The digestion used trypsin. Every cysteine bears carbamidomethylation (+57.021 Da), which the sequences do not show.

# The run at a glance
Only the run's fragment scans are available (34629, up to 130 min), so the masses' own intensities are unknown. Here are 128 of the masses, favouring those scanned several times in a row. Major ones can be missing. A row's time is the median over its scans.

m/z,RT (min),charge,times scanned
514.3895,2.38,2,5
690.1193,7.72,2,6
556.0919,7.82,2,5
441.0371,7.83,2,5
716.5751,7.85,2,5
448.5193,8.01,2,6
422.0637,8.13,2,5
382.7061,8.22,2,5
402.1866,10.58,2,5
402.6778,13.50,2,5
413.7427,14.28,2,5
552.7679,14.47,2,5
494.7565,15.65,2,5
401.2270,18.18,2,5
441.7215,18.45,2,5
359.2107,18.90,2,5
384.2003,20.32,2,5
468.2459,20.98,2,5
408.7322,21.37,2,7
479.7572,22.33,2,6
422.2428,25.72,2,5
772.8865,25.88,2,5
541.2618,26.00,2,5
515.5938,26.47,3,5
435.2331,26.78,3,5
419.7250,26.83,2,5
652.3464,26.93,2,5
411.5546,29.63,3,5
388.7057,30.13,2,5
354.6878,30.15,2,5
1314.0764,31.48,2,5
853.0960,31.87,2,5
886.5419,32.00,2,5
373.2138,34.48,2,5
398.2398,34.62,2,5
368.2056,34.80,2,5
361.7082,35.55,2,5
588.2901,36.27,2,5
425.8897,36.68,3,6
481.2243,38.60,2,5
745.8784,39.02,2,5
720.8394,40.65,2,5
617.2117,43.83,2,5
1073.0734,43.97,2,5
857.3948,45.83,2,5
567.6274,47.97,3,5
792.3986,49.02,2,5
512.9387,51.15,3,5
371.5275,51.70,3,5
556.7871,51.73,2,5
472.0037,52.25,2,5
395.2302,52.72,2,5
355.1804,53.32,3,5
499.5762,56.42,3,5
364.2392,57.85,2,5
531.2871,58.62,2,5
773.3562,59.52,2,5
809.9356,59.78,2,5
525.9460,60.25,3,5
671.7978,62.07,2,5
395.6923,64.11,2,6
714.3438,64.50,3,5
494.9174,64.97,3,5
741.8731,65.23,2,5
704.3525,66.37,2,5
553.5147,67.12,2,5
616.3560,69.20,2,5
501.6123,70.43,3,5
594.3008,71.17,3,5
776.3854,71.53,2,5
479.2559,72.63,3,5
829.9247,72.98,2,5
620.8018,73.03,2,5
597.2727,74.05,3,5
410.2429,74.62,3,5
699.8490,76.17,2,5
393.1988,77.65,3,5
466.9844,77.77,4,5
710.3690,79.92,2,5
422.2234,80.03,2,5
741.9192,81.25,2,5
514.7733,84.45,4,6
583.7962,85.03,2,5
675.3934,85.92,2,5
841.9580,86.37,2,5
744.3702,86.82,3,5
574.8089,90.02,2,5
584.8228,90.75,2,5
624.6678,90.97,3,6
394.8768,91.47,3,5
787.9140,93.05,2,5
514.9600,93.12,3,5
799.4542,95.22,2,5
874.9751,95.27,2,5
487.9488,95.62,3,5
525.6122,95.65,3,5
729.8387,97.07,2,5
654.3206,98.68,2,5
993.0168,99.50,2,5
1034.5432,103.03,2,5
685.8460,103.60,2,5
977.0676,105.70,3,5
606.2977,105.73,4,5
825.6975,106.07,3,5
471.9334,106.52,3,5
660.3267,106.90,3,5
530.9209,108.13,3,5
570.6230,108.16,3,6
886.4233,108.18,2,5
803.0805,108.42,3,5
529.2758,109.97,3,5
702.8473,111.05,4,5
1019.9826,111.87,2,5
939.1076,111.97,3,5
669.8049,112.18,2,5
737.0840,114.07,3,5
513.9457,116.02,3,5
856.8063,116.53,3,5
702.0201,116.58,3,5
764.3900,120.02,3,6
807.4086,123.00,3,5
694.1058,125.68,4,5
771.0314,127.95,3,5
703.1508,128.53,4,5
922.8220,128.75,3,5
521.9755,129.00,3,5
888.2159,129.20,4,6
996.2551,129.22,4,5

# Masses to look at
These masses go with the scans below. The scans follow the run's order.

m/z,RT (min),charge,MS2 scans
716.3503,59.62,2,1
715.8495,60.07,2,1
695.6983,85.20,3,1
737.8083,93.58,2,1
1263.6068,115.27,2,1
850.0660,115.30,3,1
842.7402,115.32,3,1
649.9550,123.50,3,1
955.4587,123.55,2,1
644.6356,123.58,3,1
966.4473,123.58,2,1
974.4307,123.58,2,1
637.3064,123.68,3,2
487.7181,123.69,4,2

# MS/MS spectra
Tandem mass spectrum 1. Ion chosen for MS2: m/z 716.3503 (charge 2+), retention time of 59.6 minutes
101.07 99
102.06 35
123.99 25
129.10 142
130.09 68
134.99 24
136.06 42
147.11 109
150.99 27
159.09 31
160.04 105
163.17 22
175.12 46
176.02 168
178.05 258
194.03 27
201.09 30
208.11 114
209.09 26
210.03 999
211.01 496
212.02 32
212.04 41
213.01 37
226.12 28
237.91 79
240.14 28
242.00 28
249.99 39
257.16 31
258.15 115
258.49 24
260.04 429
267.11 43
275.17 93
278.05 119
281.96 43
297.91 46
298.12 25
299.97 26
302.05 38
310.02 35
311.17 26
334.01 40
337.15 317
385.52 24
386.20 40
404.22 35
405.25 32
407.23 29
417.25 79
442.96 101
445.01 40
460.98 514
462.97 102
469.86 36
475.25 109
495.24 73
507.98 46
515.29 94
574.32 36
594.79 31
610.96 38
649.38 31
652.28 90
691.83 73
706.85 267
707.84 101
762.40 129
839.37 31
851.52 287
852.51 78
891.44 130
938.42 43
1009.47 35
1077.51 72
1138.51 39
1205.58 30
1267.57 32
Peptide: QPQWESTVAEQK as its M+1 isotope
Confidence: very strong
Explained peaks:
101.07  a1
102.06  Imm-E
129.10  y1-H2O
130.09  y1-NH3
147.11  y1
159.09  Imm-W
208.11  b2-H2O
209.09  b2-NH3
226.12  b2
257.16  y2-H2O
258.15  y2-NH3
275.17  y2
337.15  b3-NH3
386.20  y3-H2O
404.22  y3
475.25  y4
574.32  y5
652.28  b5-NH3
706.85  precursor-H2O²⁺
762.40  y7
839.37  b7-H2O
891.44  y8
1009.47  b9-H2O
1077.51  y9
1138.51  b10-H2O
1205.58  y10
1267.57  b11-NH3

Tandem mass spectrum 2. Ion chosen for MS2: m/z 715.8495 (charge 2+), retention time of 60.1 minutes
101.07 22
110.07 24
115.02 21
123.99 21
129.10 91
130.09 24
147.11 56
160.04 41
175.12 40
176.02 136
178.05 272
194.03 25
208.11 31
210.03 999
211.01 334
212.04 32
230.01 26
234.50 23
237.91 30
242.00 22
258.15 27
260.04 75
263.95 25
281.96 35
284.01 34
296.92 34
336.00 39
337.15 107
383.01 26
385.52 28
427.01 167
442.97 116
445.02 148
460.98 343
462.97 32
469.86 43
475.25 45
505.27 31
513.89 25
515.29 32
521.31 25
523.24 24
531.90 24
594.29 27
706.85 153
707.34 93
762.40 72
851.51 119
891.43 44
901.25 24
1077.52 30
Peptide: QPQWESTVAEQK
Confidence: strong
Explained peaks:
101.07  a1
129.10  y1-H2O
130.09  y1-NH3
147.11  y1
208.11  b2-H2O
258.15  y2-NH3
337.15  b3-NH3
475.25  y4
523.24  b4-NH3
594.29  y10-H2O²⁺
706.85  precursor-H2O²⁺
707.34  precursor-NH3²⁺
762.40  y7
1077.52  y9

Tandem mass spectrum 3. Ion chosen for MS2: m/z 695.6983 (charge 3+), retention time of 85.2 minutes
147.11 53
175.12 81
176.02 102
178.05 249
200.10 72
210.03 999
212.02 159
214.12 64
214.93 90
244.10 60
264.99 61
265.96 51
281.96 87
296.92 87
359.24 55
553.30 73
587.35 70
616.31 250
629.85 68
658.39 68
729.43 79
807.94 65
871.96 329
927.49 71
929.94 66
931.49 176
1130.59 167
Peptide: AAAQGADQLKAQSDAAVEALR as its M+1 isotope
Confidence: very strong
Explained peaks:
175.12  y1
214.12  b3
244.10  int(GAD)
359.24  y3
587.35  y5
629.85  y12²⁺
658.39  y6
729.43  y7
807.94  y15²⁺
871.96  y17²⁺
931.49  y9
1130.59  y11

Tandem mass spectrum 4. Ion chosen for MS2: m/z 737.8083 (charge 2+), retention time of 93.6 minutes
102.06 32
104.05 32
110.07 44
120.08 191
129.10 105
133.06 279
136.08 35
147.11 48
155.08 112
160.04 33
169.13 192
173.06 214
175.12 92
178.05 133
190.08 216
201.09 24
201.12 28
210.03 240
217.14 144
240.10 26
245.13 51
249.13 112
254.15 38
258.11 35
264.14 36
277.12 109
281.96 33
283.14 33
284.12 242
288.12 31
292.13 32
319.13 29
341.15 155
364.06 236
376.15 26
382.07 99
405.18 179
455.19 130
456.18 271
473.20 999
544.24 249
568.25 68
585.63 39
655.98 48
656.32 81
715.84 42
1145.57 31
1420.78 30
Peptide: FEQYFSEAPGEGN
Confidence: very strong
Explained peaks:
102.06  Imm-E
120.08  Imm-F
133.06  y1
136.08  Imm-Y
155.08  int(PG)
173.06  y2-NH3
190.08  y2
201.09  int(EA)
240.10  int(EQ-H2O)
249.13  a2
258.11  int(EQ)
264.14  int(QY-CO)
277.12  b2
284.12  int(PGE)
288.12  int(SEA)
292.13  int(QY)
319.13  y3
341.15  int(PGEG)
376.15  y4
405.18  b3
455.19  y5-H2O
456.18  y5-NH3
473.20  y5
544.24  y6
568.25  b4

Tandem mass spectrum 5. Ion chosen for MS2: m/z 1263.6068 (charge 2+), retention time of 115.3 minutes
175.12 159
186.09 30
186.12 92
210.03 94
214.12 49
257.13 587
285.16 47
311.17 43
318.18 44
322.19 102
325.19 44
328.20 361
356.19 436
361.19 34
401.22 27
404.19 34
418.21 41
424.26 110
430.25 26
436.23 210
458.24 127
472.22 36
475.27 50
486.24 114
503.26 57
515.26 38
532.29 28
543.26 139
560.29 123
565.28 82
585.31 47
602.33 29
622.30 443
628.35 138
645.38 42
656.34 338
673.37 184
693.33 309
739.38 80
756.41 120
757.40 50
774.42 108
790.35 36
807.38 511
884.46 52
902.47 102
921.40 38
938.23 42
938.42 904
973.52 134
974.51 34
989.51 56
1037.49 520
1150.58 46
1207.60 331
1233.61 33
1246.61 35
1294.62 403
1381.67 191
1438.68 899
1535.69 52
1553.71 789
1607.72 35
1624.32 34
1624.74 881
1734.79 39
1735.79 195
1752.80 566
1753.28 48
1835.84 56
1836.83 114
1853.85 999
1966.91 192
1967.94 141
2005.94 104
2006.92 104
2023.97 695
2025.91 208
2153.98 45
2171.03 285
Peptide: AANVFGLTQADGSSGLVMNAGENFR
Confidence: very strong
Explained peaks:
175.12  y1
186.09  int(AN)
186.12  int(NV-CO)
214.12  int(NV)
257.13  b3
285.16  int(ANV)
318.18  int(FGL)
322.19  y2
328.20  a4
356.19  b4
361.19  int(NVF)
401.22  int(GLVM)
418.21  int(NVFG)
436.23  y3
458.24  int(LVMN)
475.27  a5
486.24  b5-NH3
503.26  b5
532.29  a6
543.26  b6-NH3
560.29  b6
565.28  y4
622.30  y5
656.34  b7-NH3
673.37  b7
693.33  y6
756.41  b8-H2O
757.40  b8-NH3
774.42  b8
790.35  y7-NH3
807.38  y7
884.46  b9-H2O
902.47  b9
921.40  y8-NH3
938.42  y8
973.52  b10
1037.49  y9
1150.58  y10
1207.60  y11
1294.62  y12
1381.67  y13
1438.68  y14
1535.69  y15-H2O
1553.71  y15
1607.72  y16-NH3
1624.74  y16
1734.79  y17-H2O
1735.79  y17-NH3
1752.80  y17
1835.84  y18-H2O
1836.83  y18-NH3
1853.85  y18
2005.94  y20-H2O
2006.92  y20-NH3
2023.97  y20
2171.03  y21

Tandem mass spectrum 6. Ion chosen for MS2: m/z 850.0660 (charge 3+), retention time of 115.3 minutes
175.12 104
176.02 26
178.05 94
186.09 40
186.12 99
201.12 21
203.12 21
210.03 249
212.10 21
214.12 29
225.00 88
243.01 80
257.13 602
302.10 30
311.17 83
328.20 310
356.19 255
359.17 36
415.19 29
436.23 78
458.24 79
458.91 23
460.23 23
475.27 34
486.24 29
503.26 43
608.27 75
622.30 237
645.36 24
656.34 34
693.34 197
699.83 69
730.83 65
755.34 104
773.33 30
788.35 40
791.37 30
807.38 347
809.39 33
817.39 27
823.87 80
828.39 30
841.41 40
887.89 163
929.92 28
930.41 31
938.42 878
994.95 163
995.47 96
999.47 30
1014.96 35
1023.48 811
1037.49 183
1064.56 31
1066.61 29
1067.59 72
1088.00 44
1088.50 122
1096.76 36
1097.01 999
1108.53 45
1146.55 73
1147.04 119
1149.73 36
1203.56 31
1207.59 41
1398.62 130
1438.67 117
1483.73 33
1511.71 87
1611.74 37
Against scan 5, this peptide measures about 21.98 Da heavier. Recurring here: scan 5's y3, y5, y6, y7, y8, y9, y11 and y14.
Peptide: AANVFGLTQADGSSGLVMNAGENFR with a sodium ion in place of a proton (+21.982 Da); the site is not settled
Confidence: strong
Explained peaks:
175.12  y1
186.09  int(AN)
186.12  int(NV-CO)
214.12  int(NV)
257.13  b3
328.20  a4
356.19  b4
436.23  y3
486.24  b5-NH3
503.26  b5
622.30  y5
656.34  b7-NH3
693.34  y6
788.35  y15²⁺
807.38  y7
823.87  y16²⁺
887.89  y17²⁺
938.42  y8
994.95  y19²⁺
1014.96  y20-NH3²⁺
1023.48  y20²⁺
1037.49  y9
1088.00  y21-H2O²⁺
1088.50  y21-NH3²⁺
1097.01  y21²⁺
1146.55  y22²⁺
1203.56  y23²⁺
1207.59  y11
1398.62  b15
1438.67  y14
1511.71  b16

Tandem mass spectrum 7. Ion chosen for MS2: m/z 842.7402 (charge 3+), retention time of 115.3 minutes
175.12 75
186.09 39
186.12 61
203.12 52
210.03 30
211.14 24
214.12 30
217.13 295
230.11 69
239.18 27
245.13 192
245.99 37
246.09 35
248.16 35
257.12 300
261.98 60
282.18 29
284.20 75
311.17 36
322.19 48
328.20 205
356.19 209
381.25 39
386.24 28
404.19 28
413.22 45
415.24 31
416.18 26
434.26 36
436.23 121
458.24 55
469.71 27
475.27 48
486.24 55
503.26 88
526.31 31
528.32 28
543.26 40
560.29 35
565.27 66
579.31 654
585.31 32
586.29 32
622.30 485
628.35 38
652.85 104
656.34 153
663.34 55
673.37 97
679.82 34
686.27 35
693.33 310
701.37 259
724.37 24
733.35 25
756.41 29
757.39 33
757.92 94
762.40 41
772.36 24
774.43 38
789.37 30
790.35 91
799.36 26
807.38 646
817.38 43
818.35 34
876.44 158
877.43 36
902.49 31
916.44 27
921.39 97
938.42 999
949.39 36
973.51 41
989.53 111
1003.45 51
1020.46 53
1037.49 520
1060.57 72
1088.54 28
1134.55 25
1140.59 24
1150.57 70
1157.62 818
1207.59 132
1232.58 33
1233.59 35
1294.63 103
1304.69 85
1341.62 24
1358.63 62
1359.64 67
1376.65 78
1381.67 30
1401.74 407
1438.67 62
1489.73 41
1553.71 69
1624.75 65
Same neutral mass as scan 5, in a different charge state and at about the same time. Shared peaks include that scan's y9, y10, y11, y12, y13, y14, y15 and y16.
Peptide: AANVFGLTQADGSSGLVMNAGENFR
Confidence: very strong
Explained peaks:
175.12  y1
186.09  int(AN)
186.12  int(NV-CO)
214.12  int(NV)
230.11  int(TQ)
246.09  int(MN)
257.12  b3
322.19  y2
328.20  a4
356.19  b4
404.19  y7²⁺
416.18  int(TQAD)
436.23  y3
458.24  int(LVMN)
469.71  y8²⁺
475.27  a5
486.24  b5-NH3
503.26  b5
543.26  b6-NH3
565.27  y4
622.30  y5
656.34  b7-NH3
673.37  b7
693.33  y6
756.41  b8-H2O
757.39  b8-NH3
789.37  y7-H2O
790.35  y7-NH3
807.38  y7
921.39  y8-NH3
938.42  y8
973.51  b10
1020.46  y9-NH3
1037.49  y9
1088.54  b11
1150.57  y10
1207.59  y11
1294.63  y12
1358.63  b15-H2O
1359.64  b15-H2O 13C
1376.65  b15
1381.67  y13
1438.67  y14
1489.73  b16
1553.71  y15
1624.75  y16
Looks chimeric with: GLLPFPAINVNDSVTK, charge 2, m/z 842.97; its peaks: y2 248.16, b3 284.20, b4 381.25, y4 434.26, b5 528.32, y6 663.34, y7 762.40, y8 876.44, y9 989.53, y10 1060.57, y11 1157.62, y12 1304.69, y13 1401.74

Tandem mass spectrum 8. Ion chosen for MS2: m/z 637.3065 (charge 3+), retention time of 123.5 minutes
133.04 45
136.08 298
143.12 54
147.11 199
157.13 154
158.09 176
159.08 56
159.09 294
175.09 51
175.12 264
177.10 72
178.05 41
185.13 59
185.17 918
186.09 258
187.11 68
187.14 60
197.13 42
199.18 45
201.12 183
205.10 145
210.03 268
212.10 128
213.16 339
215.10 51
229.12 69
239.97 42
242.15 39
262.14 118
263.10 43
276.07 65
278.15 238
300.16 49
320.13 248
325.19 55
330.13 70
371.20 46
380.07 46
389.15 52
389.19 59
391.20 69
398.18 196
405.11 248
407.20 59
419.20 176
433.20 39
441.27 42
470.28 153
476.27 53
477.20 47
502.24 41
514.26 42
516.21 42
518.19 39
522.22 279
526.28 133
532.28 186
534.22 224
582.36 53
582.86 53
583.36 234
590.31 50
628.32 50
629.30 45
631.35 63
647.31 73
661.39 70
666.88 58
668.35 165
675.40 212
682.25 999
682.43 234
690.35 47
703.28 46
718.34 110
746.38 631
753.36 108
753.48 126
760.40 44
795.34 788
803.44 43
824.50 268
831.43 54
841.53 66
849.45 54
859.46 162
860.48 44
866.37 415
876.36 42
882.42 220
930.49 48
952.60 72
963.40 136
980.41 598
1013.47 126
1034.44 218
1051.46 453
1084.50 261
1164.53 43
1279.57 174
Peptide: LVGFDVDIANALCDEMK
Confidence: very strong
Explained peaks:
133.04  Imm-C(cam)
147.11  y1
157.13  int(IA-CO)
158.09  int(AN-CO)
177.10  int(GF-CO)
185.13  int(IA)
185.17  a2
186.09  int(AN)
187.11  int(DV-CO)
201.12  int(DI-CO)
205.10  int(GF)
213.16  b2
215.10  int(DV)
229.12  int(DI)
263.10  int(FD)
276.07  int(CD)
278.15  y2
300.16  int(DIA)
320.13  int(GFD)
330.13  int(DVD)
389.19  y3-H2O
405.11  int(CDE)
407.20  y3
419.20  int(VGFD)
514.26  b5-H2O
518.19  int(LCDE)
522.22  y4
532.28  b5
631.35  b6
682.25  y5
746.38  b7
795.34  y6
859.46  b8
866.37  y7
930.49  b9
963.40  y8-NH3
980.41  y8
1034.44  y9-NH3
1051.46  y9
1164.53  y10
1279.57  y11
Looks chimeric with: VRDVLVAAKPNWIAMEYNTIDK, charge 4, m/z 637.34; its peaks: y2 262.14, b3 371.20, b4 470.28, y4 476.27, b5 583.36, y5 590.31, b8 824.50, y7 882.42, b9 952.60, y8 1013.47, y9 1084.50

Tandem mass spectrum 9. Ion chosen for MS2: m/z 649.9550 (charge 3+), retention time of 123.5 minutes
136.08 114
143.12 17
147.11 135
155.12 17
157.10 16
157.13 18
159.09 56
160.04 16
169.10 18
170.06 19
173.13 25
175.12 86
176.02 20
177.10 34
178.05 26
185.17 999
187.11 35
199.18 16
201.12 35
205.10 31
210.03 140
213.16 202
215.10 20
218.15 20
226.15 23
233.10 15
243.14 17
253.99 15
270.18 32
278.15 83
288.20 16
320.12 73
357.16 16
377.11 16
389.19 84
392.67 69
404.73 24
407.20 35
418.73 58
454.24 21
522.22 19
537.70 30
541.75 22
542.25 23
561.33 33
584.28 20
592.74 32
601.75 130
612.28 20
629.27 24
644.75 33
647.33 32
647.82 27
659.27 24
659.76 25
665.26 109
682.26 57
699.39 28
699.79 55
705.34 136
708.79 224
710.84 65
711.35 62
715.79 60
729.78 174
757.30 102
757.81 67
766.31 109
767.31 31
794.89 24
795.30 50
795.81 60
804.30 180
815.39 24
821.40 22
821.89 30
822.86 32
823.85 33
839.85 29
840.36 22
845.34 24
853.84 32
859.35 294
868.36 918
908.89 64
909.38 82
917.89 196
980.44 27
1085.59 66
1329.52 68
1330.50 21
Against scan 8, the neutral mass is about 37.95 Da heavier. Recurring here: scan 8's b2, y1, y2, y3, y4, y5 and y8.
Peptide: LVGFDVDIANALCDEMK + a calcium ion in place of two protons (+37.947 Da) (site open)
Confidence: strong
Explained peaks:
147.11  y1
157.10  int(VG)
177.10  int(GF-CO)
185.17  a2
187.11  int(DV-CO)
205.10  int(GF)
213.16  b2
215.10  int(DV)
270.18  b3
278.15  y2
320.12  int(GFD)
389.19  y3-H2O
407.20  y3
522.22  y4
659.27  y11²⁺
682.26  y5
699.79  y12-H2O²⁺
708.79  y12²⁺
757.30  y13-H2O²⁺
757.81  y13-NH3²⁺
766.31  y13²⁺
839.85  y14²⁺
859.35  y15-H2O²⁺
868.36  y15²⁺
908.89  y16-H2O²⁺
909.38  y16-NH3²⁺
917.89  y16²⁺
980.44  y8

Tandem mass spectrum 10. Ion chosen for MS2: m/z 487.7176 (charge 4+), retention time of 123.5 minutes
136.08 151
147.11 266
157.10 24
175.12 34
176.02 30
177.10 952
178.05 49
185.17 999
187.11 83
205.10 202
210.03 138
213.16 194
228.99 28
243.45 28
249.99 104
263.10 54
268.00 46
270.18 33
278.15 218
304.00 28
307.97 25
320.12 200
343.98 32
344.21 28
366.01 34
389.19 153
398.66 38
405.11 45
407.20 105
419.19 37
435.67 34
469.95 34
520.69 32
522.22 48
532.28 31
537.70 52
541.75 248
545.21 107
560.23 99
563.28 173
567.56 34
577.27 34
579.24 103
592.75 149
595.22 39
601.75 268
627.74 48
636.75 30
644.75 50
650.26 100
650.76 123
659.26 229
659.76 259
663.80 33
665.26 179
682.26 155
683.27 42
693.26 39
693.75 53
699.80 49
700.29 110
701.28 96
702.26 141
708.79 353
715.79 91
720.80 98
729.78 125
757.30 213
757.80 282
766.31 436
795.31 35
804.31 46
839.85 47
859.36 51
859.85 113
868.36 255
Same neutral mass and time as scan 9, whose y3, y4, y5, y11²⁺, y12²⁺, y13²⁺, y14²⁺ and y15²⁺ recur. So it is probably the same peptide, although on its own this scan gives no match.
Peptide: no reliable match

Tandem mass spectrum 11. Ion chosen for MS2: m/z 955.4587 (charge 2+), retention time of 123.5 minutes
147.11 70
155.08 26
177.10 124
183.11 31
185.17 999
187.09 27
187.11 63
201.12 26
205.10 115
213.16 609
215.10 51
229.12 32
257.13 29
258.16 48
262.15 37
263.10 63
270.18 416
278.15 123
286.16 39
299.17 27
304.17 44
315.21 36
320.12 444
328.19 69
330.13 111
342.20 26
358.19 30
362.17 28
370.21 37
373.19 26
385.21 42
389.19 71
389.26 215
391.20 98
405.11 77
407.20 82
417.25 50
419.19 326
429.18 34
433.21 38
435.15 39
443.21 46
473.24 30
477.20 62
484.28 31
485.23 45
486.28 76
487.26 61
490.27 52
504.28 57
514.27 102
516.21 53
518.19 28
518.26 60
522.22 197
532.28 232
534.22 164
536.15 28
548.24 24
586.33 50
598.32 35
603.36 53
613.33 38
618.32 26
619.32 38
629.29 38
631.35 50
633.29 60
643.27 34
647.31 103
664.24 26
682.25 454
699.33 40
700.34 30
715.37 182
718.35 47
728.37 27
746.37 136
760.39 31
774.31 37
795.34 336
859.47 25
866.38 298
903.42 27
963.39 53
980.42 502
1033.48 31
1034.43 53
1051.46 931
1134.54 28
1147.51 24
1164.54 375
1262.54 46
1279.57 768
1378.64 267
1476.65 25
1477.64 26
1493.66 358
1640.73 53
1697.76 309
The same neutral mass as scan 8, in a different charge state and at about the same time. Recurring here: that scan's y4, y5, y6, y7, y8, y9, y10 and y11.
Peptide: LVGFDVDIANALCDEMK
Confidence: very strong
Explained peaks:
147.11  y1
177.10  int(GF-CO)
185.17  a2
187.11  int(DV-CO)
201.12  int(DI-CO)
205.10  int(GF)
213.16  b2
215.10  int(DV)
229.12  int(DI)
257.13  int(ANA)
263.10  int(FD)
270.18  b3
278.15  y2
299.17  int(IAN)
304.17  int(VGF)
320.12  int(GFD)
328.19  int(VDI)
330.13  int(DVD)
362.17  int(FDV)
370.21  int(IANA)
389.19  y3-H2O
389.26  a4
405.11  int(CDE)
407.20  y3
417.25  b4
419.19  int(VGFD)
443.21  int(DVDI)
477.20  int(FDVD)
504.28  a5
514.27  b5-H2O
518.19  int(LCDE)
522.22  y4
532.28  b5
536.15  int(CDEM)
613.33  b6-H2O
631.35  b6
664.24  y5-H2O
682.25  y5
728.37  b7-H2O
746.37  b7
795.34  y6
866.38  y7
963.39  y8-NH3
980.42  y8
1034.43  y9-NH3
1051.46  y9
1147.51  y10-NH3
1164.54  y10
1262.54  y11-NH3
1279.57  y11
1378.64  y12
1493.66  y13
1640.73  y14
1697.76  y15

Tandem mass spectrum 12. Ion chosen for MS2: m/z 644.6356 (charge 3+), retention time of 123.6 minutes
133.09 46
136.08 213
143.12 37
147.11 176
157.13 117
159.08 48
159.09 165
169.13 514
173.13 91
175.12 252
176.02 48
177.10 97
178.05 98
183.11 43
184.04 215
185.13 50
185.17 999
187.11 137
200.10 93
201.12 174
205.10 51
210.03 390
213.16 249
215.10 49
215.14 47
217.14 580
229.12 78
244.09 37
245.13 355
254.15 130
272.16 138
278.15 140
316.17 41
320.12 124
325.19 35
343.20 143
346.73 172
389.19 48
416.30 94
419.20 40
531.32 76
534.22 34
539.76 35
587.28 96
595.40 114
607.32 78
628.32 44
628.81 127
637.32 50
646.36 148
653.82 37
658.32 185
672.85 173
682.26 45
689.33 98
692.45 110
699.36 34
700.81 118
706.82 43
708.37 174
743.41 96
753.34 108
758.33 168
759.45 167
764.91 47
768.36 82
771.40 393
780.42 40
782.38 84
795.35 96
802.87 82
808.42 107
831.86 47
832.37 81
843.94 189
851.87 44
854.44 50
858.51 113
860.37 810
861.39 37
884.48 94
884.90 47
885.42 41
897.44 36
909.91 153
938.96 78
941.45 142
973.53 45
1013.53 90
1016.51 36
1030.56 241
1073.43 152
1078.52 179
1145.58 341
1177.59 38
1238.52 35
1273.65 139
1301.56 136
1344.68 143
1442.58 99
Relative to scan 11, the neutral mass is about 21.98 Da heavier. Recurring here: that scan's b2, y1, y2, y5 and y6. Shifted by that mass: scan 11's b7 to 768.36, y11 to 1301.56.
Peptide: LVGFDVDIANALCDEMK with a sodium ion in place of a proton (+21.982 Da); the site is not settled
Confidence: strong
Explained peaks:
147.11  y1
185.17  a2
213.16  b2
278.15  y2
320.12  int(GFD)
389.19  y3-H2O
419.20  int(VGFD)
682.26  y5
700.81  y12²⁺
758.33  y13²⁺
768.36  b7
795.35  y6
831.86  y14²⁺
832.37  y14²⁺ 13C
860.37  y15²⁺
909.91  y16²⁺
1301.56  y11

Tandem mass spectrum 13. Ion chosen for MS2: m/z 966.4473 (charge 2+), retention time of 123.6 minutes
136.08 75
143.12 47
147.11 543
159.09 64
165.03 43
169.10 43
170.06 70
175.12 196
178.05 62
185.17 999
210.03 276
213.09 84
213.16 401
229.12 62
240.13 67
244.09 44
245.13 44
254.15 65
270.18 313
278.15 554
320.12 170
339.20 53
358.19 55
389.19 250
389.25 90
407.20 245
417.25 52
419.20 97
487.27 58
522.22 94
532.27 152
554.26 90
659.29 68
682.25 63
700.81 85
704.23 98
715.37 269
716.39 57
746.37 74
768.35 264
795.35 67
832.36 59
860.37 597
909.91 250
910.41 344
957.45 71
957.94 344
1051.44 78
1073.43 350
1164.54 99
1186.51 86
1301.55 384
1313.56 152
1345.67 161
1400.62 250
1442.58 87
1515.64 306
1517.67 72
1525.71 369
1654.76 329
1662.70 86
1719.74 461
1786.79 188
The same neutral mass as scan 12, in a different charge state and at about the same time. Shared peaks include scan 12's b7, y1, y2, y5, y11, y12²⁺, y15²⁺ and y16²⁺.
Peptide: LVGFDVDIANALCDEMK and a sodium ion in place of a proton (+21.982 Da), position not fixed by the fragments
Confidence: strong
Explained peaks:
147.11  y1
185.17  a2
213.16  b2
270.18  b3
278.15  y2
320.12  int(GFD)
389.19  y3-H2O
389.25  a4
407.20  y3
417.25  b4
419.20  int(VGFD)
522.22  y4
532.27  b5
682.25  y5
700.81  y12²⁺
768.35  b7
860.37  y15²⁺
909.91  y16²⁺
910.41  y16²⁺ 13C
957.45  precursor-H2O²⁺
957.94  precursor-NH3²⁺
1051.44  y9
1164.54  y10
1301.55  y11
1400.62  y12
1515.64  y13
1525.71  b14
1654.76  b15
1662.70  y14
1719.74  y15

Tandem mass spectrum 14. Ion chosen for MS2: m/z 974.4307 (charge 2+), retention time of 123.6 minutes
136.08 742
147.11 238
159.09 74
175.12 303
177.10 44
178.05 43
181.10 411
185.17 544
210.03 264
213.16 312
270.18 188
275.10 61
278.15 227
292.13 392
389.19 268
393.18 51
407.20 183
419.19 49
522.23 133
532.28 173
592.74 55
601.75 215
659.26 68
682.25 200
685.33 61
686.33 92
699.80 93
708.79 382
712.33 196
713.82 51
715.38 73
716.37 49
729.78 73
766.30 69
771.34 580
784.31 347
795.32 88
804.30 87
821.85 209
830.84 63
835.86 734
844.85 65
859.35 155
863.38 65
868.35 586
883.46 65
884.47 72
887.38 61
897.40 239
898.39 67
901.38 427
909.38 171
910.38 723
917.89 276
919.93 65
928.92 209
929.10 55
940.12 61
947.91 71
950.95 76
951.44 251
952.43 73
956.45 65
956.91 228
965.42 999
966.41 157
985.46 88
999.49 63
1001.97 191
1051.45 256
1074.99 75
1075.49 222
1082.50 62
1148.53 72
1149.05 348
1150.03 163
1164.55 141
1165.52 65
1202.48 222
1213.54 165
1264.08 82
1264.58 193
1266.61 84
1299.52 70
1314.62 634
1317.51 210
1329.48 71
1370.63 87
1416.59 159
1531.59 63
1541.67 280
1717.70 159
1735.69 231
Same neutral mass as scan 9, in a different charge state and at about the same time. Recurring here: that scan's y3, y4, y5, y11²⁺, y12²⁺, y13²⁺, y15²⁺ and y16²⁺.
Peptide: LVGFDVDIANALCDEMK, carrying a calcium ion in place of two protons (+37.947 Da) at an undetermined site
Confidence: strong
Explained peaks:
147.11  y1
185.17  a2
213.16  b2
270.18  b3
278.15  y2
389.19  y3-H2O
407.20  y3
419.19  int(VGFD)
522.23  y4
532.28  b5
659.26  y11²⁺
682.25  y5
699.80  y12-H2O²⁺
708.79  y12²⁺
766.30  y13²⁺
784.31  b7
795.32  y6
830.84  y14-H2O²⁺
859.35  y15-H2O²⁺
868.35  y15²⁺
897.40  b8
909.38  y16-NH3²⁺
917.89  y16²⁺
965.42  precursor-H2O²⁺
1051.45  y9
1082.50  b10
1164.55  y10
1266.61  b12
1299.52  y11-H2O
1317.51  y11
1416.59  y12
1531.59  y13
1541.67  b14
1717.70  y15-H2O
1735.69  y15

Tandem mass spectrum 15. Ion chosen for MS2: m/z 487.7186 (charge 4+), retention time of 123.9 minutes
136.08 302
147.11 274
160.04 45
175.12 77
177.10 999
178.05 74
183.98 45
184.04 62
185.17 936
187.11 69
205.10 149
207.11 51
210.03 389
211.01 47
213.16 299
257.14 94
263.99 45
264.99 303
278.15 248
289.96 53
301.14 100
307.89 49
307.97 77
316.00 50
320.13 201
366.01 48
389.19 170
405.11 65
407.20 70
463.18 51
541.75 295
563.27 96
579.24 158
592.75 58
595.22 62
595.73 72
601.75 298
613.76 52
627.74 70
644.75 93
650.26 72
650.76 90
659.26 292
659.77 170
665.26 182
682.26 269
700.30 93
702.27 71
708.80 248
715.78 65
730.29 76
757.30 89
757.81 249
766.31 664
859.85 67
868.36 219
The same neutral mass as scan 14, at another charge and at about the same time. The peaks in common include scan 14's y1, y2, y3, y5, y11²⁺, y12²⁺, y13²⁺ and y15²⁺.
Peptide: LVGFDVDIANALCDEMK plus a calcium ion in place of two protons (+37.947 Da), site not determined
Confidence: strong
Explained peaks:
147.11  y1
177.10  int(GF-CO)
185.17  a2
205.10  int(GF)
213.16  b2
278.15  y2
320.13  int(GFD)
389.19  y3-H2O
405.11  int(CDE)
407.20  y3
650.26  y11-H2O²⁺
650.76  y11-NH3²⁺
659.26  y11²⁺
682.26  y5
708.80  y12²⁺
757.30  y13-H2O²⁺
757.81  y13-NH3²⁺
766.31  y13²⁺
859.85  y15-NH3²⁺
868.36  y15²⁺

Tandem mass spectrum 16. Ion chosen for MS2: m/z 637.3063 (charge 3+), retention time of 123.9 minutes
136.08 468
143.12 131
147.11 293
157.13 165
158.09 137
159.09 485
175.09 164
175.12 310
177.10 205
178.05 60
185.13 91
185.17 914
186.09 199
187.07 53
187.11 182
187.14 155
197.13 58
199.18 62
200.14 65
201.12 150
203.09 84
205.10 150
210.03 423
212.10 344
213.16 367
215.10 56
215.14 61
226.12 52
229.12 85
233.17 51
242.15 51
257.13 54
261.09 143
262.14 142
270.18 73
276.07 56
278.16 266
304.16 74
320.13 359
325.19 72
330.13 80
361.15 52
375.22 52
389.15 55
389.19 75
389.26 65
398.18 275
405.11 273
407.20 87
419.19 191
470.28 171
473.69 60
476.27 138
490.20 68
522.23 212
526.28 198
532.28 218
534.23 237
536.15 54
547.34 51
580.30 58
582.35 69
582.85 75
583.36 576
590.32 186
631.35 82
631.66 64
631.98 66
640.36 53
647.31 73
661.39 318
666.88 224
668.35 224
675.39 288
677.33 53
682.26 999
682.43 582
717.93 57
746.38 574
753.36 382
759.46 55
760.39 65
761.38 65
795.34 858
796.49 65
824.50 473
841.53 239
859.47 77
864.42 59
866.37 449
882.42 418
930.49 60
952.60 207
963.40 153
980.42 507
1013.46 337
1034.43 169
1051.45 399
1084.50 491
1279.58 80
The same precursor as scan 8 and at about the same time. The peaks in common include that scan's y3, y4, y5, y6, y7, y8, y9 and y11.
Peptide: LVGFDVDIANALCDEMK
Confidence: very strong
Explained peaks:
147.11  y1
185.17  a2
213.16  b2
257.13  int(ANA)
270.18  b3
278.16  y2
320.13  int(GFD)
330.13  int(DVD)
389.19  y3-H2O
398.18  y6²⁺
405.11  int(CDE)
407.20  y3
419.19  int(VGFD)
522.23  y4
532.28  b5
536.15  int(CDEM)
631.35  b6
682.26  y5
746.38  b7
795.34  y6
859.47  b8
866.37  y7
930.49  b9
963.40  y8-NH3
980.42  y8
1034.43  y9-NH3
1051.45  y9
1279.58  y11
Looks chimeric with: VRDVLVAAKPNWIAMEYNTIDK, charge 4, m/z 637.34; its peaks: y2 262.14, b4 470.28, y4 476.27, b5 583.36, y5 590.32, b6 682.43, b8 824.50, y7 882.42, b9 952.60, y8 1013.46, y9 1084.50

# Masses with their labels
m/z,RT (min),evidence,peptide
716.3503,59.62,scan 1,QPQWESTVAEQK as its M+1 isotope
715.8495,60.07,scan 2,QPQWESTVAEQK
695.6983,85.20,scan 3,AAAQGADQLKAQSDAAVEALR as its M+1 isotope
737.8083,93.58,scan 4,FEQYFSEAPGEGN
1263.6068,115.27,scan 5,AANVFGLTQADGSSGLVMNAGENFR
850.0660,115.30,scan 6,AANVFGLTQADGSSGLVMNAGENFR with a sodium ion in place of a proton (+21.982 Da); the site is not settled
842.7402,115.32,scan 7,AANVFGLTQADGSSGLVMNAGENFR
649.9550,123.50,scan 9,"LVGFDVDIANALCDEMK and a calcium ion in place of two protons (+37.947 Da), position not fixed by the fragments"
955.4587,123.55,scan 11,LVGFDVDIANALCDEMK
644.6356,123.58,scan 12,LVGFDVDIANALCDEMK with a sodium ion in place of a proton (+21.982 Da); the site is not settled
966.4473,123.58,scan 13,LVGFDVDIANALCDEMK with a sodium ion in place of a proton (+21.982 Da); the site is not settled
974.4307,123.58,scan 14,LVGFDVDIANALCDEMK + a calcium ion in place of two protons (+37.947 Da) (site open)
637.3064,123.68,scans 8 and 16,LVGFDVDIANALCDEMK
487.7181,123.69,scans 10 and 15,LVGFDVDIANALCDEMK + a calcium ion in place of two protons (+37.947 Da) (site open)